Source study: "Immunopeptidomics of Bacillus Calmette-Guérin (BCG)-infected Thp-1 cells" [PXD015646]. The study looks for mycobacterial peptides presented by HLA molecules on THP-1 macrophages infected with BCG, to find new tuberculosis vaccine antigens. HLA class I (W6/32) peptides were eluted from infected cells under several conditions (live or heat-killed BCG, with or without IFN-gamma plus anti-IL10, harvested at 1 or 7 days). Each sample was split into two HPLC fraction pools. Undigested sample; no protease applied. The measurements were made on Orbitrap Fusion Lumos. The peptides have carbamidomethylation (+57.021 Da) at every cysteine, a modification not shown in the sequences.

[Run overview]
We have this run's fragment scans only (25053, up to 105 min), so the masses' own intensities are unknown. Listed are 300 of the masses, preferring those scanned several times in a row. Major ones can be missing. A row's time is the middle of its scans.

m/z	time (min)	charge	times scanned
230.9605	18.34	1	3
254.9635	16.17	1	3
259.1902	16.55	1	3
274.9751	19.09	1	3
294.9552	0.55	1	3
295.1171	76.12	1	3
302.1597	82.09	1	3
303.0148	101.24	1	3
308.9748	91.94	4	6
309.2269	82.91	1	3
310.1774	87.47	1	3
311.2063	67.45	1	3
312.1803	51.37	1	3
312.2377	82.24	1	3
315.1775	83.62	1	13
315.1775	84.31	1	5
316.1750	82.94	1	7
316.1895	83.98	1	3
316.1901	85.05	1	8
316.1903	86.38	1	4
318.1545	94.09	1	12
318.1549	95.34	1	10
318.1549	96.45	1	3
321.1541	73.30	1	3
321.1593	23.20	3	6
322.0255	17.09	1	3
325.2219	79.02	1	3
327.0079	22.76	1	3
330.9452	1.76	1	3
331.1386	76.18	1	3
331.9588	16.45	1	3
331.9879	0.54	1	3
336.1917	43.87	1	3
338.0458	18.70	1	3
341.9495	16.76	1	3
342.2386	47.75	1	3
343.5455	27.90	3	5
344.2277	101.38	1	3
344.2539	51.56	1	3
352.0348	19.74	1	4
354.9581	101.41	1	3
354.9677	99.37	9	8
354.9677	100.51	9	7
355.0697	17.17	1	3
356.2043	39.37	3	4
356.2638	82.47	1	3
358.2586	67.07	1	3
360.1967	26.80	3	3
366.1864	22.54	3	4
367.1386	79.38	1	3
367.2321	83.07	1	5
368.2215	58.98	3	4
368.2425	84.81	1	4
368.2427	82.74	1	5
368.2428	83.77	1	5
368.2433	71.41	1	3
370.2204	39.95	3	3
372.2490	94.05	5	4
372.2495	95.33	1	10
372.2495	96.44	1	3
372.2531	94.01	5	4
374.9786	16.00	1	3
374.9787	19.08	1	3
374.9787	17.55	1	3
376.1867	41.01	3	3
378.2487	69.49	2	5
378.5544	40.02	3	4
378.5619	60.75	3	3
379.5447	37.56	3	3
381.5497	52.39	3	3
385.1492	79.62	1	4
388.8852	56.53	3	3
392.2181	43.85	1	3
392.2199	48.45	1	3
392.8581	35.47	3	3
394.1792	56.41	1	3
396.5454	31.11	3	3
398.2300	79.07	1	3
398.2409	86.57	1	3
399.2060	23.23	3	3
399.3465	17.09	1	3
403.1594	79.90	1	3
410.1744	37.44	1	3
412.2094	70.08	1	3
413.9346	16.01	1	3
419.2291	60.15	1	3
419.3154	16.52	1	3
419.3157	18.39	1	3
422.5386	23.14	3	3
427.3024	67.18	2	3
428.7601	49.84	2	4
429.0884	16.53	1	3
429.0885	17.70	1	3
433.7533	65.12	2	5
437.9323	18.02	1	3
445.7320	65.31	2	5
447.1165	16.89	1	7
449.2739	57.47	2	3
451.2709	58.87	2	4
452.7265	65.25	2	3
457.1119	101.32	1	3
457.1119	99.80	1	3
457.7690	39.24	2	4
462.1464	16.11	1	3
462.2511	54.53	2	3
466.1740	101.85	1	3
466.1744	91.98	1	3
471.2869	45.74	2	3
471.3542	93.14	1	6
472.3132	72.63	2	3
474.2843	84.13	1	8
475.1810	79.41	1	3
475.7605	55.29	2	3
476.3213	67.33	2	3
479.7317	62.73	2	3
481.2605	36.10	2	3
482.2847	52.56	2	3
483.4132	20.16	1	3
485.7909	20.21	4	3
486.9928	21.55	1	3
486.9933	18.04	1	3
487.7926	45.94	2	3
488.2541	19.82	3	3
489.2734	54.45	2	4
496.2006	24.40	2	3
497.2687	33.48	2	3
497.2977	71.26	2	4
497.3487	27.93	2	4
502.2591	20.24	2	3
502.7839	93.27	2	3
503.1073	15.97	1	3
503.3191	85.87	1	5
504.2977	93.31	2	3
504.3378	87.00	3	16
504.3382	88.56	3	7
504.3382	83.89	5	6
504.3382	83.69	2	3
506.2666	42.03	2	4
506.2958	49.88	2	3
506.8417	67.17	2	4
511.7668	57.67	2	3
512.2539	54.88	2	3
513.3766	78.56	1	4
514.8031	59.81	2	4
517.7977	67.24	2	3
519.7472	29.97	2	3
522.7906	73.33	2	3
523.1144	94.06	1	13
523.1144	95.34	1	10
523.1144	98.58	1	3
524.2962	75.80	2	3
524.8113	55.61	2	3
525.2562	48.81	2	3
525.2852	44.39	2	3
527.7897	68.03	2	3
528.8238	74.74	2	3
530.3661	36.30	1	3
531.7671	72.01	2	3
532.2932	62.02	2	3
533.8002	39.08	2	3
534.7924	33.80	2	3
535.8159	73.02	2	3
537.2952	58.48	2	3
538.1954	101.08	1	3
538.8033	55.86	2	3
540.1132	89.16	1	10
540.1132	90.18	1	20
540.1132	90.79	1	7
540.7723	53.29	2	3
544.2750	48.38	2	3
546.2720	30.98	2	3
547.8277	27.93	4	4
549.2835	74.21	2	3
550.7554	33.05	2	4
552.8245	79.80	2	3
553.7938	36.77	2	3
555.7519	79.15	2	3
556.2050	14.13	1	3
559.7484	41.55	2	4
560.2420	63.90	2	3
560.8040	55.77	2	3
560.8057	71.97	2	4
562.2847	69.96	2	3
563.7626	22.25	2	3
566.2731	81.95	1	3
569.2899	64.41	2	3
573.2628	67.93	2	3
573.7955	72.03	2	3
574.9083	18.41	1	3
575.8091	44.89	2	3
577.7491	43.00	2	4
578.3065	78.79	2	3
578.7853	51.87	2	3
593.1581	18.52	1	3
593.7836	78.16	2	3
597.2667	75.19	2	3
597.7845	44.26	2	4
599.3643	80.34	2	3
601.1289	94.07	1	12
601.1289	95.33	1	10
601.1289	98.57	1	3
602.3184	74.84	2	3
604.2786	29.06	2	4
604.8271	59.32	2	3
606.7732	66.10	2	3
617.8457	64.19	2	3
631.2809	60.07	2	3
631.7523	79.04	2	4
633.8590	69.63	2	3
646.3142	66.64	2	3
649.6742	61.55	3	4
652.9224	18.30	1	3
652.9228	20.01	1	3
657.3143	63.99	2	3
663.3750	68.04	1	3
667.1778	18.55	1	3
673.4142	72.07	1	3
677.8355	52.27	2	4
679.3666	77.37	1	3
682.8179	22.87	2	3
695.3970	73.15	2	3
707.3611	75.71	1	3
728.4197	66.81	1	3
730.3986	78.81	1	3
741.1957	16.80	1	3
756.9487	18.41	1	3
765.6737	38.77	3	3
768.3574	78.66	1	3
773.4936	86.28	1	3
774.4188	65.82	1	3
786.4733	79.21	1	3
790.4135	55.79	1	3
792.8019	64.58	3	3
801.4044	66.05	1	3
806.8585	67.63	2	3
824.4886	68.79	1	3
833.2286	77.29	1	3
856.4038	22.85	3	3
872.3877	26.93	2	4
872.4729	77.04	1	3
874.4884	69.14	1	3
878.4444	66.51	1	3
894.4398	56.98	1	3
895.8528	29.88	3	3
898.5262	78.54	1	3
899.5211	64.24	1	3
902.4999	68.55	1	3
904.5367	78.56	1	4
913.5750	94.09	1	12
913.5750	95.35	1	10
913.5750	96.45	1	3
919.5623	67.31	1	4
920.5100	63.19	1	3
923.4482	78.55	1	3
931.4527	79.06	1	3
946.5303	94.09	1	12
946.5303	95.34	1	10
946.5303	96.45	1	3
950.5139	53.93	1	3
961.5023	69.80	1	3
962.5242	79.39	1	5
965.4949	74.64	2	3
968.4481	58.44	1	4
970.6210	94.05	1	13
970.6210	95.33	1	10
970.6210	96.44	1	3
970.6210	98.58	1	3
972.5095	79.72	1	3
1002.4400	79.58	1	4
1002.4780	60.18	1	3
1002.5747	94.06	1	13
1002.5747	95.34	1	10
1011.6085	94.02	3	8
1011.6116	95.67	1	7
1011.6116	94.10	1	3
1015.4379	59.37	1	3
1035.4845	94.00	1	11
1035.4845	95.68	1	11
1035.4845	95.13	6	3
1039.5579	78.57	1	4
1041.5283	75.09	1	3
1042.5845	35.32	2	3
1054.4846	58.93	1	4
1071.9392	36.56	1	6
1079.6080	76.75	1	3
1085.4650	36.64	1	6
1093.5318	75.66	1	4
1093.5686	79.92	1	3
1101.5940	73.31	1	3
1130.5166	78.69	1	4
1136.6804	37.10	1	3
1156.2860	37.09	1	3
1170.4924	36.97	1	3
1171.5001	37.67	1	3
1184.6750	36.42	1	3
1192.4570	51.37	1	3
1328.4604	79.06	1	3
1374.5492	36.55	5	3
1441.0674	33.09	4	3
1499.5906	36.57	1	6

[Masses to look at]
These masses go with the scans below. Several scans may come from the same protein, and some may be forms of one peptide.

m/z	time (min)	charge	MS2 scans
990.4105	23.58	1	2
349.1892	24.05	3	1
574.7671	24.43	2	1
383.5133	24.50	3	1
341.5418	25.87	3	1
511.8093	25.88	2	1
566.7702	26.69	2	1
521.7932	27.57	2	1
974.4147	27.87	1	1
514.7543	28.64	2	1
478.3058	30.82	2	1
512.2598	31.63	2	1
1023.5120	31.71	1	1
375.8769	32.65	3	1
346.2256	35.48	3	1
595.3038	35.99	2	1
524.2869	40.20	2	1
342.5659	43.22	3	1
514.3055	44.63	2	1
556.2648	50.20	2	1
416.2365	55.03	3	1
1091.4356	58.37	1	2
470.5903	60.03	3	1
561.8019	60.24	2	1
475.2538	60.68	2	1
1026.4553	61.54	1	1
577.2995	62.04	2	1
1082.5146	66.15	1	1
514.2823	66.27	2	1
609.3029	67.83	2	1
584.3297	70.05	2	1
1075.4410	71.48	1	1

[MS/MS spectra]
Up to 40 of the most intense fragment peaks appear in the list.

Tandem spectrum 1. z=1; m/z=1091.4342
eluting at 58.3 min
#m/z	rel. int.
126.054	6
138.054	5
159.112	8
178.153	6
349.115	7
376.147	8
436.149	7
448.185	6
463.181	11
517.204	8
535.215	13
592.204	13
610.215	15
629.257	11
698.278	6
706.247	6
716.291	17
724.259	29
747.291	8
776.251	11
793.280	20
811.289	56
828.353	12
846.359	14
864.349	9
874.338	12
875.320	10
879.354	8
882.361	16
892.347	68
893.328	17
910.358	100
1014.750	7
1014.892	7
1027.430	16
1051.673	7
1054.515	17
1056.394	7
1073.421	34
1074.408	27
ID: DPYSM(+15.99)NSVY (confidence 99%)
Identified fragments: 629.257 (y5), 716.291 (y6 +S), 879.354 (y7 +Y), 376.147 (b3 +DPY), 463.181 (b4 +S), 610.215 (b5 +M(+15.99)), 724.259 (b6 +N), 811.289 (b7 +S), 910.358 (b8 +V), 698.278 (y6-18), 592.204 (b5-18), 706.247 (b6-18), 747.291 (b7-64), 793.280 (b7-18), 846.359 (b8-64), 892.347 (b8-18), 893.328 (b8-17), 882.361 (a8), 1027.430 (prec-64), 1073.421 (prec-18), 1074.408 (prec-17), 349.115 (internal-SM(+15.99)N), 436.149 (internal-SM(+15.99)NS), 448.185 (internal-M(+15.99)NSV)

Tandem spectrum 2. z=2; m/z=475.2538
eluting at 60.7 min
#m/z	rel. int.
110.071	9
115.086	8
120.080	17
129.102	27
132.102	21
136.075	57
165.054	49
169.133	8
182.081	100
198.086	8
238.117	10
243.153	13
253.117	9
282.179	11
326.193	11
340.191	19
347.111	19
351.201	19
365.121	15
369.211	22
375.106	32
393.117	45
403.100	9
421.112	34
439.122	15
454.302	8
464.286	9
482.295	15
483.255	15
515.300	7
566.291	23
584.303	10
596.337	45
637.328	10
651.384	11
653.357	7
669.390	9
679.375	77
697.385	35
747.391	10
ID: LPASINTAY (confidence 98%)
Identified fragments: 182.081 (y1 +Y), 253.117 (y2 +A), 282.179 (b3 +LPA), 369.211 (b4 +S), 482.295 (b5 +I), 596.337 (b6 +N), 697.385 (b7 +T), 351.201 (b4-18), 464.286 (b5-18), 679.375 (b7-18), 454.302 (a5), 669.390 (a7), 483.255 (internal-PASIN), 584.303 (internal-PASINT), 136.075 (Y immonium)

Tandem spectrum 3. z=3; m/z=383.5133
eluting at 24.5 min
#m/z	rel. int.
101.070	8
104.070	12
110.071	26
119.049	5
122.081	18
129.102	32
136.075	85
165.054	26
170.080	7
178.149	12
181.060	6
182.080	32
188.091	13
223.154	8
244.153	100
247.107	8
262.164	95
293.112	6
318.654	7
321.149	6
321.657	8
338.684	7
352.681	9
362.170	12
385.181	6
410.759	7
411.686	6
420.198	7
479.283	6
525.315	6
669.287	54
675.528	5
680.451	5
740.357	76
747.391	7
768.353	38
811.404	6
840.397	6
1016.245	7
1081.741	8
ID: NM(+15.99)HRNVAQY (confidence 98%)
Identified fragments: 182.080 (y1 +Y), 669.287 (b5), 768.353 (b6 +V), 420.198 (b7^2 +A), 293.112 (y2-17), 411.686 (b7-17^2), 101.070 (Q immonium), 110.071 (H immonium), 136.075 (Y immonium)

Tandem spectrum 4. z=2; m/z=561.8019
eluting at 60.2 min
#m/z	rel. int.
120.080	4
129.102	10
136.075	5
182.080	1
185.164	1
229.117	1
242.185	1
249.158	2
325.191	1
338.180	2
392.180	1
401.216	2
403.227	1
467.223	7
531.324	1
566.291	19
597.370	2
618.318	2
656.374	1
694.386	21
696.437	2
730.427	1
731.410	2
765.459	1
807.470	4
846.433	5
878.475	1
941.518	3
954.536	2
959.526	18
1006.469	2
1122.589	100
ID: (-17.03)-QGFLKVERY (confidence 99%)
Identified fragments: 182.080 (y1 +Y), 338.180 (y2 +R), 467.223 (y3 +E), 566.291 (y4 +V), 694.386 (y5 +K), 807.470 (y6 +L), 954.536 (y7 +F), 656.374 (b6), 941.518 (b8 +ER), 1122.589 (prec), 120.080 (F immonium), 136.075 (Y immonium)

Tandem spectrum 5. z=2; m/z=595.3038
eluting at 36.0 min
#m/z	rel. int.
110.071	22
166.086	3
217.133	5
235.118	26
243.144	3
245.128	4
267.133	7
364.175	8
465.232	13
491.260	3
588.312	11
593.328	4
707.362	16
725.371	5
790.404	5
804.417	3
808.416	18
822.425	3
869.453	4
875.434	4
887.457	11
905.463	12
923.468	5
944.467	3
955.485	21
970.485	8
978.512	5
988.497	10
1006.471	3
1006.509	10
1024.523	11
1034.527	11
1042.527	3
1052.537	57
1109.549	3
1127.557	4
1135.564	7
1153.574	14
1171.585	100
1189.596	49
ID: HPFTNKPTTF (confidence 99%)
Identified fragments: 166.086 (y1 +F), 267.133 (y2 +T), 465.232 (y4 +PT), 593.328 (y5 +K), 808.416 (y7 +TN), 955.485 (y8 +F), 1052.537 (y9 +P), 235.118 (b2 +HP), 725.371 (b6), 822.425 (b7 +P), 923.468 (b8 +T), 1024.523 (b9 +T), 790.404 (y7-18), 1034.527 (y9-18), 364.175 (b3-18), 804.417 (b7-18), 905.463 (b8-18), 1006.509 (b9-18), 1189.596 (prec), 217.133 (internal-PF-28), 243.144 (internal-NK), 245.128 (internal-PF), 491.260 (internal-FTNK), 588.312 (internal-PFTNK), 110.071 (H immonium)

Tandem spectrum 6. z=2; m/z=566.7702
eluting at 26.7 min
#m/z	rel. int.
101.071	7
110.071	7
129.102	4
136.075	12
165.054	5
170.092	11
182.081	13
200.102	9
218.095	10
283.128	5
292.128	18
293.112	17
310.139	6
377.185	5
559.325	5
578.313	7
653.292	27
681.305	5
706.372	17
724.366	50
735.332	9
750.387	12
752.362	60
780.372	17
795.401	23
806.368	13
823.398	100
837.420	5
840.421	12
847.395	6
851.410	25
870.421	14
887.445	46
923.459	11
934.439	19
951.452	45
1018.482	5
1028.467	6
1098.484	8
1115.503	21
Compared with scan 3, this peptide measures about 15.99 Da lighter. Shared peaks include that scan's y1. Shifted by that mass: that scan's b5 to 653.292, b6 to 752.362.
ID: NMHRNVAQY (confidence 99%)
Identified fragments: 182.081 (y1 +Y), 310.139 (y2 +Q), 750.387 (y6), 887.445 (y7 +H), 1018.482 (y8 +M), 653.292 (b5), 752.362 (b6 +V), 823.398 (b7 +A), 951.452 (b8 +Q), 292.128 (y2-18), 293.112 (y2-17), 870.421 (y7-17), 735.332 (b6-17), 806.368 (b7-17), 218.095 (a2), 724.366 (a6), 795.401 (a7), 923.459 (a8), 200.102 (internal-AQ), 101.071 (Q immonium), 110.071 (H immonium), 136.075 (Y immonium)

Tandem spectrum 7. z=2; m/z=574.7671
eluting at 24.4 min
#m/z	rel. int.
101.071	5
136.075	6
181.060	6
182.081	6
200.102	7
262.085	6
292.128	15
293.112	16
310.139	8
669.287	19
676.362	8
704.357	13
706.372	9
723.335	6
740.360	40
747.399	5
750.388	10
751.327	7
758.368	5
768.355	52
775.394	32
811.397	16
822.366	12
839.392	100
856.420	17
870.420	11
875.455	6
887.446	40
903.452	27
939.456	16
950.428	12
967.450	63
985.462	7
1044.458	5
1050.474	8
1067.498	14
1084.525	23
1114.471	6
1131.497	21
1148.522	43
The same neutral mass as scan 3, at another charge and at about the same time. Recurring here: scan 3's b5, b6 and y1.
ID: NM(+15.99)HRNVAQY (confidence 99%)
Identified fragments: 182.081 (y1 +Y), 310.139 (y2 +Q), 750.388 (y6), 887.446 (y7 +H), 262.085 (b2 +NM(+15.99)), 669.287 (b5 +HRN), 768.355 (b6 +V), 839.392 (b7 +A), 967.450 (b8 +Q), 292.128 (y2-18), 293.112 (y2-17), 870.420 (y7-17), 704.357 (b6-64), 751.327 (b6-17), 775.394 (b7-64), 822.366 (b7-17), 903.452 (b8-64), 950.428 (b8-17), 740.360 (a6), 811.397 (a7), 939.456 (a8), 1148.522 (prec), 200.102 (internal-AQ), 101.071 (Q immonium), 136.075 (Y immonium)

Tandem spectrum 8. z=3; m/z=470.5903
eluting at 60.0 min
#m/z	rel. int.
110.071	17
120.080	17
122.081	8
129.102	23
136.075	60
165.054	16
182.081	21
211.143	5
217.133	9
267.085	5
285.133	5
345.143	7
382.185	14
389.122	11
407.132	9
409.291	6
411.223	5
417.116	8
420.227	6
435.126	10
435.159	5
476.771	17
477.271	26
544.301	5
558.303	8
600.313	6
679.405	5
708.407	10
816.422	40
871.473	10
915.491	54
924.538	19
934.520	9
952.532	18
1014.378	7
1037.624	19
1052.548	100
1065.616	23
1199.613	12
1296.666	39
ID: LPFHVTRTLYY (confidence 99%)
Identified fragments: 182.081 (y1 +Y), 345.143 (y2 +Y), 816.422 (y6), 915.491 (y7 +V), 1052.548 (y8 +H), 1199.613 (y9 +F), 600.313 (y9^2), 1296.666 (y10 +P), 211.143 (b2 +LP), 952.532 (b8), 476.771 (b8^2), 1065.616 (b9 +L), 934.520 (b8-18), 924.538 (a8), 1037.624 (a9), 285.133 (internal-FH), 382.185 (internal-PFH), 110.071 (H immonium), 120.080 (F immonium), 136.075 (Y immonium)

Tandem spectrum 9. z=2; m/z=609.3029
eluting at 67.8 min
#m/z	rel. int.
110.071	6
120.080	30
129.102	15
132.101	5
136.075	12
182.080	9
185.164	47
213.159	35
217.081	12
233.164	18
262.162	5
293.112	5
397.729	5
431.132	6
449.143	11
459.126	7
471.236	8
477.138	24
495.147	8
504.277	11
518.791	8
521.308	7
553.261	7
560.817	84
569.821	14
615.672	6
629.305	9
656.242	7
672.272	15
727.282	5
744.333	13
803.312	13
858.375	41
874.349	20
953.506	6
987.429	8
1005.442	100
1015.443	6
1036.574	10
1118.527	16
ID: VLFNDGTHMAL (confidence 99%)
Identified fragments: 132.101 (y1 +L), 471.236 (y4 +HMA), 629.305 (y6 +GT), 744.333 (y7 +D), 858.375 (y8 +N), 1005.442 (y9 +F), 1118.527 (y10 +L), 213.159 (b2 +VL), 987.429 (y9-18), 185.164 (a2), 110.071 (H immonium), 120.080 (F immonium)

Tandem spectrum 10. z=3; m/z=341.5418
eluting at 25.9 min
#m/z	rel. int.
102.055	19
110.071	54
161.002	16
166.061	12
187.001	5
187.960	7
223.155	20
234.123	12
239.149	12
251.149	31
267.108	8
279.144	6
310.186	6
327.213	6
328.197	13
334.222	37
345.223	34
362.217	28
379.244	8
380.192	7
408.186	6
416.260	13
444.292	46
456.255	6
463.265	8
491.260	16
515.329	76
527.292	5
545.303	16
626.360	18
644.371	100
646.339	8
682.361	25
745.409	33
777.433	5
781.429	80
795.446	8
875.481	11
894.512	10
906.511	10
ID: KLHEAVRAV (confidence 90%); else HIKELGRGL (confidence 5%)
More than one sequence is compatible with the scan.
Identified fragments (top candidate): 345.223 (y3 +RAV), 444.292 (y4 +V), 515.329 (y5 +A), 644.371 (y6 +E), 781.429 (y7 +H), 894.512 (y8 +L), 379.244 (b3 +KLH), 327.213 (y3-18), 328.197 (y3-17), 626.360 (y6-18), 362.217 (b3-17), 491.260 (b4-17), 223.155 (internal-LH-28), 251.149 (internal-LH), 267.108 (internal-HE), 380.192 (internal-LHE), 456.255 (internal-EAVR), 102.055 (E immonium), 110.071 (H immonium)

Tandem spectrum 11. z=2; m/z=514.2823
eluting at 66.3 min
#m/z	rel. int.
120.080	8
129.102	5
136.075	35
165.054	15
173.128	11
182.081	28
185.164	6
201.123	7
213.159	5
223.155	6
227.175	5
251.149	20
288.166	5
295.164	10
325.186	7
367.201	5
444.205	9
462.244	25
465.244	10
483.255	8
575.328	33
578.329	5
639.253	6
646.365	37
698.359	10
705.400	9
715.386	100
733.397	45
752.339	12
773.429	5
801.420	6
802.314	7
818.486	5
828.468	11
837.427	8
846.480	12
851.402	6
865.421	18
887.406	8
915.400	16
ID: HLPNLASIY (confidence 99%)
Identified fragments: 182.081 (y1 +Y), 295.164 (y2 +I), 251.149 (b2 +HL), 462.244 (b4 +PN), 575.328 (b5 +L), 288.166 (b5^2), 646.365 (b6 +A), 733.397 (b7 +S), 367.201 (b7^2), 846.480 (b8 +I), 715.386 (b7-18), 828.468 (b8-18), 223.155 (a2), 705.400 (a7), 818.486 (a8), 173.128 (internal-SI-28), 201.123 (internal-SI), 325.186 (internal-LPN), 483.255 (internal-PNLAS), 136.075 (Y immonium)

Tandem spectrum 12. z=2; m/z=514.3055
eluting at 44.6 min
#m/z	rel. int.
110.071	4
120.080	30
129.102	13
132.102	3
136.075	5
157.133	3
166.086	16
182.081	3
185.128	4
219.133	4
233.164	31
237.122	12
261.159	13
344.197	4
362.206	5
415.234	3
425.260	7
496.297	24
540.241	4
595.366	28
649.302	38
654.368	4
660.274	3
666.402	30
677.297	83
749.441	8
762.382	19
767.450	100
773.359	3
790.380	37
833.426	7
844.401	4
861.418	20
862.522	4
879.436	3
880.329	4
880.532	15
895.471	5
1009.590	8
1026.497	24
ID: FLTAVAHRL (confidence 99%)
Identified fragments: 132.102 (y1 +L), 425.260 (y3 +HR), 496.297 (y4 +A), 595.366 (y5 +V), 666.402 (y6 +A), 767.450 (y7 +T), 880.532 (y8 +L), 261.159 (b2 +FL), 362.206 (b3 +T), 749.441 (y7-18), 862.522 (y8-18), 344.197 (b3-18), 415.234 (b4-18), 233.164 (a2), 110.071 (H immonium), 120.080 (F immonium)

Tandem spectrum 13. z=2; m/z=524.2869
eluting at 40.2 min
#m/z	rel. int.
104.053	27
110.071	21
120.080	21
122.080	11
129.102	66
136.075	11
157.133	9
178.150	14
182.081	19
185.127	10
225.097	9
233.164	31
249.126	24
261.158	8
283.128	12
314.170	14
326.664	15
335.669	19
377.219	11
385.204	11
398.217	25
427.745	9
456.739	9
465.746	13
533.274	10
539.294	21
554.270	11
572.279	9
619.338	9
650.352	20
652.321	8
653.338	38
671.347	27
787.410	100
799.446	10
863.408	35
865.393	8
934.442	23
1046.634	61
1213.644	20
ID: FLHSSVKMV (confidence 99%)
Identified fragments: 249.126 (y2 +MV), 377.219 (y3 +K), 650.352 (y6 +SSV), 787.410 (y7 +H), 261.158 (b2 +FL), 398.217 (b3 +H), 572.279 (b5 +SS), 671.347 (b6 +V), 799.446 (b7 +K), 465.746 (b8^2 +M), 385.204 (y7-18^2), 554.270 (b5-18), 653.338 (b6-18), 456.739 (b8-18^2), 233.164 (a2), 225.097 (internal-HS), 104.053 (M immonium), 110.071 (H immonium), 120.080 (F immonium)

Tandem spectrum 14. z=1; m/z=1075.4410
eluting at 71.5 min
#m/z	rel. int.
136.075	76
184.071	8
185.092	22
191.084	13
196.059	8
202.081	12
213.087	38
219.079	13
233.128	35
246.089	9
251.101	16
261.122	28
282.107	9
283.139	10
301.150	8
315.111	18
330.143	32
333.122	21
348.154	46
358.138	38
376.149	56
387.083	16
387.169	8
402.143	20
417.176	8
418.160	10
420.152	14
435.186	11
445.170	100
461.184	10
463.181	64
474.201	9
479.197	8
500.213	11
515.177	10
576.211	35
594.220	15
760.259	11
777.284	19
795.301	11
Compared with scan 1, this peptide measures about 15.99 Da lighter. Shared peaks include that scan's b3 and b4. Shifted by that mass: scan 1's b5 to 594.220, b7 to 795.301.
ID: DPYSMNSVY (confidence 99%)
Identified fragments: 213.087 (b2 +DP), 376.149 (b3 +Y), 463.181 (b4 +S), 594.220 (b5 +M), 795.301 (b7 +NS), 445.170 (b4-18), 576.211 (b5-18), 777.284 (b7-18), 185.092 (a2), 348.154 (a3), 435.186 (a4), 184.071 (internal-NS-18), 191.084 (internal-SM-28), 202.081 (internal-NS), 219.079 (internal-SM), 233.128 (internal-PY-28), 246.089 (internal-MN), 251.101 (internal-YS), 261.122 (internal-PY), 283.139 (internal-NSV-18), 301.150 (internal-NSV), 315.111 (internal-SMN-18), 333.122 (internal-SMN), 420.152 (internal-SMNS), 479.197 (internal-PYSM), 136.075 (Y immonium)

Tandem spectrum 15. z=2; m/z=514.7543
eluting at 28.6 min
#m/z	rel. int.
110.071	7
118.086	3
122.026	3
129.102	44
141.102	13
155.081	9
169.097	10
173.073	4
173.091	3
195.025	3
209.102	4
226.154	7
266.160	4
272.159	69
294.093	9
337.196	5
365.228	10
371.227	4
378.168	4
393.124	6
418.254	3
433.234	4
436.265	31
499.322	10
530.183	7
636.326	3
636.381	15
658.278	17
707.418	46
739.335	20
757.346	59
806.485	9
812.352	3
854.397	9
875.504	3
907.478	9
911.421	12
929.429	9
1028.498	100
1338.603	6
ID: TAVSHSSSPGV (confidence 90%); else APAGSTGTGGPGV (confidence 5%)
More than one sequence is compatible with the scan.
Identified fragments (top candidate): 118.086 (y1 +V), 173.091 (b2 +TA), 272.159 (b3 +V), 757.346 (b8), 854.397 (b9 +P), 911.421 (b10 +G), 155.081 (b2-18), 739.335 (b8-18), 1028.498 (prec), 110.071 (H immonium)

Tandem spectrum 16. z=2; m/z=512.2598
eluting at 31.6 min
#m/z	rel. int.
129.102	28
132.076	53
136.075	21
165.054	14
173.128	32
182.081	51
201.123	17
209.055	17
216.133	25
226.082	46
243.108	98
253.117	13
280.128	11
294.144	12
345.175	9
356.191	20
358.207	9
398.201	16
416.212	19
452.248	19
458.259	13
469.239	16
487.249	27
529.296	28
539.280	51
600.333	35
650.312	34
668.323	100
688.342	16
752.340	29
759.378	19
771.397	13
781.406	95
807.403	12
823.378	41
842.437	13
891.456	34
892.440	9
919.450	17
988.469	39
ID: NQIESKAAY (confidence 99%)
Identified fragments: 182.081 (y1 +Y), 253.117 (y2 +A), 452.248 (y4 +KA), 539.280 (y5 +S), 668.323 (y6 +E), 781.406 (y7 +I), 243.108 (b2 +NQ), 356.191 (b3 +I), 771.397 (b7), 842.437 (b8 +A), 650.312 (y6-18), 891.456 (y8-18), 892.440 (y8-17), 226.082 (b2-17), 216.133 (internal-SK), 345.175 (internal-ESK), 358.207 (internal-SKAA), 416.212 (internal-ESKA), 458.259 (internal-IESK), 136.075 (Y immonium)

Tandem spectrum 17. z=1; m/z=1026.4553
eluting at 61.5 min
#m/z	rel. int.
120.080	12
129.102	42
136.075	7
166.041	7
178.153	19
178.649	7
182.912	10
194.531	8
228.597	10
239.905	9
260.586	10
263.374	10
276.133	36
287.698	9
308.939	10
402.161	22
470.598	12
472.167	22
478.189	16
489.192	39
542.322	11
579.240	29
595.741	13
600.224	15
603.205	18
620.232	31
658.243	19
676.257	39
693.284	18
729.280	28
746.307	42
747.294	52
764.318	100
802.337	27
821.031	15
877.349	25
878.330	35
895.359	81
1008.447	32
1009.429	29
ID: FQSDTNAML (confidence 99%)
Identified fragments: 276.133 (b2 +FQ), 478.189 (b4 +SD), 579.240 (b5 +T), 693.284 (b6 +N), 764.318 (b7 +A), 895.359 (b8 +M), 676.257 (b6-17), 746.307 (b7-18), 747.294 (b7-17), 877.349 (b8-18), 878.330 (b8-17), 1008.447 (prec-18), 1009.429 (prec-17), 402.161 (internal-DTNA), 120.080 (F immonium)

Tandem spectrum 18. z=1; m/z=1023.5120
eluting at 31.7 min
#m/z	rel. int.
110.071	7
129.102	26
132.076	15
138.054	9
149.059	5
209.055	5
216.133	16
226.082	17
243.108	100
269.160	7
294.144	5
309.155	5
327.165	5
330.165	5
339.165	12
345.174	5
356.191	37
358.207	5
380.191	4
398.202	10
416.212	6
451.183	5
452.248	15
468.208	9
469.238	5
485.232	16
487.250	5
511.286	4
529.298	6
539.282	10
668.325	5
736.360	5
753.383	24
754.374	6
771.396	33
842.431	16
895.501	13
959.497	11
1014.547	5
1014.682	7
The same neutral mass as scan 16, at another charge and at about the same time. Recurring here: scan 16's b2, b3, b7, b8, y4, y5 and y6.
ID: NQIESKAAY (confidence 99%)
Identified fragments: 452.248 (y4), 539.282 (y5 +S), 668.325 (y6 +E), 243.108 (b2 +NQ), 356.191 (b3 +I), 485.232 (b4 +E), 771.396 (b7 +SKA), 842.431 (b8 +A), 468.208 (b4-17), 753.383 (b7-18), 754.374 (b7-17), 216.133 (internal-SK), 327.165 (internal-ESK-18), 330.165 (internal-IES), 345.174 (internal-ESK), 358.207 (internal-SKAA), 416.212 (internal-ESKA)

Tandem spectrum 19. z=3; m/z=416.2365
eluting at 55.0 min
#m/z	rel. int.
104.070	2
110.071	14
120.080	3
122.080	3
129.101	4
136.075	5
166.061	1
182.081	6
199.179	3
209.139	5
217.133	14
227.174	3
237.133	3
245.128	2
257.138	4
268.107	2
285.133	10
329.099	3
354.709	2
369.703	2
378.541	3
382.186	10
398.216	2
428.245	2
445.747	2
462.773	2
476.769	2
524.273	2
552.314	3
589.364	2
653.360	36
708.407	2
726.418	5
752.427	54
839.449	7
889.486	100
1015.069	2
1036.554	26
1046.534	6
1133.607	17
Relative to scan 8, the neutral mass is about 163.06 Da lighter. The peaks in common include scan 8's b8^2 and y1. Moved by the same mass: scan 8's y6 to 653.360 (y5 here), y7 to 752.427 (y6 here), y8 to 889.486 (y7 here), y9 to 1036.554 (y8 here), y10 to 1133.607 (y9 here).
ID: LPFHVTRTLY (confidence 99%)
Identified fragments: 182.081 (y1 +Y), 552.314 (y4 +RTL), 653.360 (y5 +T), 752.427 (y6 +V), 889.486 (y7 +H), 1036.554 (y8 +F), 1133.607 (y9 +P), 378.541 (y9^3), 476.769 (b8^2), 209.139 (internal-HV-28), 217.133 (internal-PF-28), 237.133 (internal-HV), 245.128 (internal-PF), 257.138 (internal-FH-28), 285.133 (internal-FH), 382.186 (internal-PFH), 110.071 (H immonium), 120.080 (F immonium), 136.075 (Y immonium)

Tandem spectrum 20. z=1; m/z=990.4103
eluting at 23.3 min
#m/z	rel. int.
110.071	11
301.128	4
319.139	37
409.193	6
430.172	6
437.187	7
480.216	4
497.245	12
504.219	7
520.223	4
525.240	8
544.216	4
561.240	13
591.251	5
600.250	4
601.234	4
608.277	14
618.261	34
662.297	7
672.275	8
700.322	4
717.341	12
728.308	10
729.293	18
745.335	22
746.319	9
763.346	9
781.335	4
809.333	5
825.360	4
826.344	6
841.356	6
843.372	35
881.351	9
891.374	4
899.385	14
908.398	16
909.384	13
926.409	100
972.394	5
ID: M(+15.99)PQGGGQHY (confidence 99%)
Identified fragments: 319.139 (y2 +HY), 504.219 (y4 +GQ), 561.240 (y5 +G), 618.261 (y6 +G), 746.319 (y7 +Q), 843.372 (y8 +P), 430.172 (b4), 544.216 (b6 +GG), 672.275 (b7 +Q), 809.333 (b8 +H), 301.128 (y2-18), 601.234 (y6-17), 729.293 (y7-17), 826.344 (y8-17), 480.216 (b6-64), 608.277 (b7-64), 745.335 (b8-64), 781.335 (a8), 926.409 (prec-64), 972.394 (prec-18), 525.240 (internal-PQGGGQ), 110.071 (H immonium)

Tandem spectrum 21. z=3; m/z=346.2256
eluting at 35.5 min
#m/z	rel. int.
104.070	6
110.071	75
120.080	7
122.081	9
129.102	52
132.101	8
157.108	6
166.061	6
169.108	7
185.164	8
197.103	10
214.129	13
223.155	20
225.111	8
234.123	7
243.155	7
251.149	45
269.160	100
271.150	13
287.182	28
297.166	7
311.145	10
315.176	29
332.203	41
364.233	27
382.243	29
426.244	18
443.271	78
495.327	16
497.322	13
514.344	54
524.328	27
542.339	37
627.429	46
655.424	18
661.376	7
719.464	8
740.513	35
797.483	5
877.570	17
ID: RGTKVILHL (confidence 99%)
Identified fragments: 132.101 (y1 +L), 269.160 (y2 +H), 382.243 (y3 +L), 495.327 (y4 +I), 214.129 (b2 +RG), 315.176 (b3 +T), 443.271 (b4 +K), 542.339 (b5 +V), 655.424 (b6 +I), 251.149 (y2-18), 364.233 (y3-18), 197.103 (b2-17), 297.166 (b3-18), 426.244 (b4-17), 524.328 (b5-18), 287.182 (a3), 514.344 (a5), 627.429 (a6), 110.071 (H immonium)

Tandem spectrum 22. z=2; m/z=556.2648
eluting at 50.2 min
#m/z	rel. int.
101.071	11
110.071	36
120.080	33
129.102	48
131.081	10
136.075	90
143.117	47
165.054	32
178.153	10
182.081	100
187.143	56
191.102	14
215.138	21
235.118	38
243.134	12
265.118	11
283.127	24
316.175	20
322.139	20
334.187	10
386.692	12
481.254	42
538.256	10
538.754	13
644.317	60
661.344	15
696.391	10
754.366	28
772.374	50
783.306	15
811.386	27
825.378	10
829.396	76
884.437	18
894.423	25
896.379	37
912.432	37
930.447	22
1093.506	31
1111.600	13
ID: HPVFYQGTY (confidence 99%)
Identified fragments: 182.081 (y1 +Y), 283.127 (y2 +T), 235.118 (b2 +HP), 334.187 (b3 +V), 481.254 (b4 +F), 644.317 (b5 +Y), 772.374 (b6 +Q), 386.692 (b6^2), 829.396 (b7 +G), 930.447 (b8 +T), 265.118 (y2-18), 322.139 (y3-18), 316.175 (b3-18), 754.366 (b6-18), 811.386 (b7-18), 912.432 (b8-18), 101.071 (Q immonium), 110.071 (H immonium), 120.080 (F immonium), 136.075 (Y immonium)

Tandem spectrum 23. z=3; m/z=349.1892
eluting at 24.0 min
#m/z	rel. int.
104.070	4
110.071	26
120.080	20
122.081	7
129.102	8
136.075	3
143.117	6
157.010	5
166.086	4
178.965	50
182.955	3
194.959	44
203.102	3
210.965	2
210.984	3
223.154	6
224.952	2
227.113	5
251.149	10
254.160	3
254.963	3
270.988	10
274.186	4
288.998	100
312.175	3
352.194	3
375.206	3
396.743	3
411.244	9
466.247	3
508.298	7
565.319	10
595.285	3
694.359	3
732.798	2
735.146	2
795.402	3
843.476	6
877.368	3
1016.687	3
ID: HLTEGPHRV (confidence 99%)
Identified fragments: 274.186 (y2 +RV), 411.244 (y3 +H), 508.298 (y4 +P), 565.319 (y5 +G), 694.359 (y6 +E), 795.402 (y7 +T), 251.149 (b2 +HL), 352.194 (b3 +T), 223.154 (a2), 110.071 (H immonium)

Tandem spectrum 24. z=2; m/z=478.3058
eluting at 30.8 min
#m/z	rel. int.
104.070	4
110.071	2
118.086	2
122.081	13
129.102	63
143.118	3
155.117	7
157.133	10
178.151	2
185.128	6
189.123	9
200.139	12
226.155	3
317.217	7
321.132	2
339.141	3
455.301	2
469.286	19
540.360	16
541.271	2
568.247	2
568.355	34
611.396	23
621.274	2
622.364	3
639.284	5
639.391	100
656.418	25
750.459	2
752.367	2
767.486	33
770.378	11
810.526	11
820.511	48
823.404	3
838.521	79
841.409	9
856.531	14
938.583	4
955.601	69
ID: RLAQVAKAV (confidence 95%)
Identified fragments: 118.086 (y1 +V), 189.123 (y2 +A), 317.217 (y3 +K), 469.286 (b4), 568.355 (b5 +V), 639.391 (b6 +A), 767.486 (b7 +K), 838.521 (b8 +A), 622.364 (b6-17), 750.459 (b7-17), 820.511 (b8-18), 540.360 (a5), 611.396 (a6), 810.526 (a8), 955.601 (prec), 157.133 (internal-LA-28), 185.128 (internal-LA), 200.139 (internal-AK)

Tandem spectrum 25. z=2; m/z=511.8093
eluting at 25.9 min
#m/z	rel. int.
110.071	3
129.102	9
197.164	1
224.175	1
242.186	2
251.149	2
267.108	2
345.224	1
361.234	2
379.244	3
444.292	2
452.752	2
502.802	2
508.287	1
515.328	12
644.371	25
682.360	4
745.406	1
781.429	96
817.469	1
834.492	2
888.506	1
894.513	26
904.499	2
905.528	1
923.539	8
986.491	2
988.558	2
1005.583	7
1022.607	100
The same neutral mass as scan 10, in a different charge state and at about the same time. Shared peaks include scan 10's b3, y3, y4, y5, y6, y7 and y8.
ID: KLHEAVRAV (confidence 99%)
Identified fragments: 345.224 (y3 +RAV), 444.292 (y4 +V), 515.328 (y5 +A), 644.371 (y6 +E), 781.429 (y7 +H), 894.513 (y8 +L), 242.186 (b2 +KL), 379.244 (b3 +H), 508.287 (b4 +E), 834.492 (b7 +AVR), 905.528 (b8 +A), 224.175 (b2-18), 361.234 (b3-18), 817.469 (b7-17), 888.506 (b8-17), 502.802 (prec-18^2), 1022.607 (prec), 251.149 (internal-LH), 267.108 (internal-HE), 110.071 (H immonium)

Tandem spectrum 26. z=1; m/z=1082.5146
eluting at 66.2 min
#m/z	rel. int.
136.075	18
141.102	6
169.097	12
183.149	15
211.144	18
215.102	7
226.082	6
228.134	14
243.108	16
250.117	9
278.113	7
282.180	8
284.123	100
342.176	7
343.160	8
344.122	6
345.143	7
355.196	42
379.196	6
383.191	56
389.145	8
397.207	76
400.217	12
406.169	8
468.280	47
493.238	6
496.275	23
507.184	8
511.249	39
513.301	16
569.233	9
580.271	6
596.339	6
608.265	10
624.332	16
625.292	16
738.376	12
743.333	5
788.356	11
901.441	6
ID: LPADVQNYY (confidence 99%)
Identified fragments: 345.143 (y2 +YY), 211.144 (b2 +LP), 282.180 (b3 +A), 397.207 (b4 +D), 496.275 (b5 +V), 624.332 (b6 +Q), 738.376 (b7 +N), 901.441 (b8 +Y), 569.233 (y4-18), 379.196 (b4-18), 183.149 (a2), 468.280 (a5), 596.339 (a6), 284.123 (internal-PAD), 342.176 (internal-VQN), 343.160 (internal-DVQ), 383.191 (internal-PADV), 406.169 (internal-QNY), 511.249 (internal-PADVQ), 625.292 (internal-PADVQN), 136.075 (Y immonium)

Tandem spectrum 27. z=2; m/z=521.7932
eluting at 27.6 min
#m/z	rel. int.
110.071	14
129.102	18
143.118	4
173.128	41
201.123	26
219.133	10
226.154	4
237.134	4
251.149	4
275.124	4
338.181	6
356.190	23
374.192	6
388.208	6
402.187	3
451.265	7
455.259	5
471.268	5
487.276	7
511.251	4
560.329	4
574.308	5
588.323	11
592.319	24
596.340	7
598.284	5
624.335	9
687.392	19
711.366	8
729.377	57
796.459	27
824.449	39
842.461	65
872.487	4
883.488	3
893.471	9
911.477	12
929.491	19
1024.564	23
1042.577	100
ID: TVIHHVHSL (confidence 99%)
Identified fragments: 219.133 (y2 +SL), 356.190 (y3 +H), 455.259 (y4 +V), 592.319 (y5 +H), 729.377 (y6 +H), 842.461 (y7 +I), 471.268 (y8^2 +V), 201.123 (b2 +TV), 451.265 (b4 +IH), 588.323 (b5 +H), 687.392 (b6 +V), 824.449 (b7 +H), 911.477 (b8 +S), 338.181 (y3-18), 574.308 (y5-18), 711.366 (y6-18), 893.471 (b8-18), 173.128 (a2), 560.329 (a5), 796.459 (a7), 883.488 (a8), 1042.577 (prec), 237.134 (internal-HV), 251.149 (internal-IH), 275.124 (internal-HH), 374.192 (internal-HHV), 388.208 (internal-IHH), 487.276 (internal-VIHH), 511.251 (internal-HHVH), 110.071 (H immonium)

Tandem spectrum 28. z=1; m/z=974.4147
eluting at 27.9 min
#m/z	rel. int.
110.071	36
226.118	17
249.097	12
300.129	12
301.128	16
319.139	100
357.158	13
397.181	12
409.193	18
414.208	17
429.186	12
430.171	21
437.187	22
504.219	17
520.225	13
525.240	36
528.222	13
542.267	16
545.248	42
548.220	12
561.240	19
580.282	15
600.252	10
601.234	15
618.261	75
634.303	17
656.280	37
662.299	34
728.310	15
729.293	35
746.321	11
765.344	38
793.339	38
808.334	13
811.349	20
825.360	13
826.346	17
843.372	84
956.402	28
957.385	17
Compared with scan 20, the neutral mass is about 16.00 Da lighter. Recurring here: scan 20's y2, y4, y5, y6, y7 and y8. Shifted by that mass: scan 20's b6 to 528.222, b7 to 656.280, b8 to 793.339.
ID: MPQGGGQHY (confidence 99%)
Identified fragments: 319.139 (y2 +HY), 504.219 (y4 +GQ), 561.240 (y5 +G), 618.261 (y6 +G), 746.321 (y7 +Q), 843.372 (y8 +P), 357.158 (b3 +MPQ), 528.222 (b6 +GGG), 656.280 (b7 +Q), 793.339 (b8 +H), 301.128 (y2-18), 429.186 (y3-18), 601.234 (y6-17), 729.293 (y7-17), 826.346 (y8-17), 765.344 (a8), 956.402 (prec-18), 957.385 (prec-17), 226.118 (internal-PQ), 300.129 (internal-QGGG), 397.181 (internal-PQGGG), 525.240 (internal-PQGGGQ), 110.071 (H immonium)

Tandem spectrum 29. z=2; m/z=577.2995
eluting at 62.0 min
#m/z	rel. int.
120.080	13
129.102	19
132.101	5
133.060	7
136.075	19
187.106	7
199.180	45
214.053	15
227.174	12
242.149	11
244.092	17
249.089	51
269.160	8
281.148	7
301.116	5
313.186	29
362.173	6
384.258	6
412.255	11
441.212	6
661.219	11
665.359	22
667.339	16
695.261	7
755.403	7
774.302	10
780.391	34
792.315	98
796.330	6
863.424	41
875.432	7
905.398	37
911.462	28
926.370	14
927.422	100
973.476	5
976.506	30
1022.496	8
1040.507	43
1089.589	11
ID: ILM(+15.99)DERTFL (confidence 99%)
Identified fragments: 132.101 (y1 +L), 665.359 (y5), 780.391 (y6 +D), 927.422 (y7 +M(+15.99)), 1040.507 (y8 +L), 227.174 (b2 +IL), 875.432 (b7), 1022.496 (b8 +F), 863.424 (y7-64), 976.506 (y8-64), 199.180 (a2), 120.080 (F immonium)

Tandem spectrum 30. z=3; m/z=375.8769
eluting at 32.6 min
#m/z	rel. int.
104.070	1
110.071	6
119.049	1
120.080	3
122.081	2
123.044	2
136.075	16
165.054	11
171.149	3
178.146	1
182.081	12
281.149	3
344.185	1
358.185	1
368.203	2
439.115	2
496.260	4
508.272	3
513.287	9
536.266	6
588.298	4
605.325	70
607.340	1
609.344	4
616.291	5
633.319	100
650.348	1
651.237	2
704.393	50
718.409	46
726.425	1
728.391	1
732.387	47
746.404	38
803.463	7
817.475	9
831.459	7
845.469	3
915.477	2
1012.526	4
ID: LPNRQHVVY (confidence 99%)
Identified fragments: 182.081 (y1 +Y), 281.149 (y2 +V), 915.477 (y7), 1012.526 (y8 +P), 609.344 (b5), 746.404 (b6 +H), 845.469 (b7 +V), 728.391 (b6-18), 718.409 (a6), 817.475 (a7), 110.071 (H immonium), 136.075 (Y immonium)

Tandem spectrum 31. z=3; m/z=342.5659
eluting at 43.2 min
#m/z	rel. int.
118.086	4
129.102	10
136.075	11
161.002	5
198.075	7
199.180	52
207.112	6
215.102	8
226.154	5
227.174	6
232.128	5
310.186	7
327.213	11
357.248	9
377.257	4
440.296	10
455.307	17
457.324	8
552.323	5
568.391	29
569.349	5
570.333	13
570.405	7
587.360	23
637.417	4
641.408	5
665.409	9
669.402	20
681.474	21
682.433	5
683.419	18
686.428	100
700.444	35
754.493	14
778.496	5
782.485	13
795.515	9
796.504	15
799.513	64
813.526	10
ID: ILIGRIKNV (confidence 99%)
Identified fragments: 118.086 (y1 +V), 232.128 (y2 +N), 686.428 (y6), 799.513 (y7 +I), 227.174 (b2 +IL), 215.102 (y2-17), 669.402 (y6-17), 782.485 (y7-17), 199.180 (a2), 327.213 (internal-IGR), 440.296 (internal-LIGR), 455.307 (internal-GRIK)

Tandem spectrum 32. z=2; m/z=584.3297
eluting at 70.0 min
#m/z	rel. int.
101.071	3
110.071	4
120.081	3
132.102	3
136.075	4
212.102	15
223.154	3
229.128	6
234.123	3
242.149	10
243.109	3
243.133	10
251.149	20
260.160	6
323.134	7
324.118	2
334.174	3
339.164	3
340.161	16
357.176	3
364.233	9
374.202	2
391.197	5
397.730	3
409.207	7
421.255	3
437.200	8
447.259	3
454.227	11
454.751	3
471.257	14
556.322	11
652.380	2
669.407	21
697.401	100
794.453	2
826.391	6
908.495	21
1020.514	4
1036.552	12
ID: LHLGYLPNQL (confidence 99%)
Identified fragments: 132.102 (y1 +L), 260.160 (y2 +Q), 374.202 (y3 +N), 471.257 (y4 +P), 251.149 (b2 +LH), 364.233 (b3 +L), 421.255 (b4 +G), 697.401 (b6 +YL), 794.453 (b7 +P), 397.730 (b7^2), 908.495 (b8 +N), 454.751 (b8^2), 1036.552 (b9 +Q), 242.149 (y2-18), 243.133 (y2-17), 357.176 (y3-17), 454.227 (y4-17), 223.154 (a2), 669.407 (a6), 212.102 (internal-PN), 243.109 (internal-NQ), 334.174 (internal-LGY), 340.161 (internal-PNQ), 447.259 (internal-LGYL), 101.071 (Q immonium), 110.071 (H immonium), 136.075 (Y immonium)

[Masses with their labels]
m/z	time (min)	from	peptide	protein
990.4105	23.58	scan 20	M(+15.99)PQGGGQHY	SS18
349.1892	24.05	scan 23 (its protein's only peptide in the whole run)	HLTEGPHRV	NUDT16L1 (rests on one peptide)
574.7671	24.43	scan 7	NM(+15.99)HRNVAQY	MICAL1
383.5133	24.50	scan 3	NM(+15.99)HRNVAQY	MICAL1
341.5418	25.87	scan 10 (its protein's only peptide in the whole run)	KLHEAVRAV	CUL4A (rests on one peptide)
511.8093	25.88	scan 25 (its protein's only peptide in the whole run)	KLHEAVRAV	CUL4A (rests on one peptide)
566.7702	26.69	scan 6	NMHRNVAQY	MICAL1
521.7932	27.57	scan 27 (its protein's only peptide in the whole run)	TVIHHVHSL	ABHD3 (rests on one peptide)
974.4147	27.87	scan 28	MPQGGGQHY	SS18
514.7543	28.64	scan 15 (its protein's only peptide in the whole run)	TAVSHSSSPGV	PPP4R1L (rests on one peptide)
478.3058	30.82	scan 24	RLAQVAKAV	TLN1 (or a close relative)
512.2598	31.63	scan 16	NQIESKAAY	USP11
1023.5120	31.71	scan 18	NQIESKAAY	USP11
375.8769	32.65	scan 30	LPNRQHVVY	ECM1
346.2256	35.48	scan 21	RGTKVILHL	HSP90AA1 (or a close relative)
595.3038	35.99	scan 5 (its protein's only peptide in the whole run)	HPFTNKPTTF	MRPL43 (rests on one peptide)
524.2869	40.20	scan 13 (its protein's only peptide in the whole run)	FLHSSVKMV	SCYL2 (rests on one peptide)
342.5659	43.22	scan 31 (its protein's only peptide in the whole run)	ILIGRIKNV	ZC3H7A (rests on one peptide)
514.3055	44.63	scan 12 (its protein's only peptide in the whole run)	FLTAVAHRL	GNL3L (rests on one peptide)
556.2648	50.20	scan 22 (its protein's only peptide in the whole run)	HPVFYQGTY	FAF2 (rests on one peptide)
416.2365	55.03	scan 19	LPFHVTRTLY	P2RY2
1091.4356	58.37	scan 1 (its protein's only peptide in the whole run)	DPYSM(+15.99)NSVY	TET3 (rests on one peptide)
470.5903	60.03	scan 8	LPFHVTRTLYY	P2RY2
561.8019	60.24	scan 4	(-17.03)-QGFLKVERY	FBXO28
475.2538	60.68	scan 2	LPASINTAY	MMP14
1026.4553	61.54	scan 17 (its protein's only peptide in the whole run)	FQSDTNAML	YEATS4 (rests on one peptide)
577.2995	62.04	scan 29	ILM(+15.99)DERTFL	USP34
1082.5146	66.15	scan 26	LPADVQNYY	SCAF11
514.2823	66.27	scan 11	HLPNLASIY	USP34
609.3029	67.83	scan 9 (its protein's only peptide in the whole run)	VLFNDGTHMAL	PLK3 (rests on one peptide)
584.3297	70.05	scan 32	LHLGYLPNQL	DDX1
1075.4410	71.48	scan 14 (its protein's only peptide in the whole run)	DPYSMNSVY	TET3 (rests on one peptide)

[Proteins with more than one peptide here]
- Scans 8 and 19: 2 peptides of P2Y purinoceptor 2 (P2RY2, P41231, Homo sapiens). These scans cover residues 259-269 of its 377 residues.
- Scans 11 and 29: 2 peptides of Ubiquitin carboxyl-terminal hydrolase 34 (USP34, Q70CQ2, Homo sapiens). These scans cover residues 819-827 and 3220-3228 of its 3546 residues.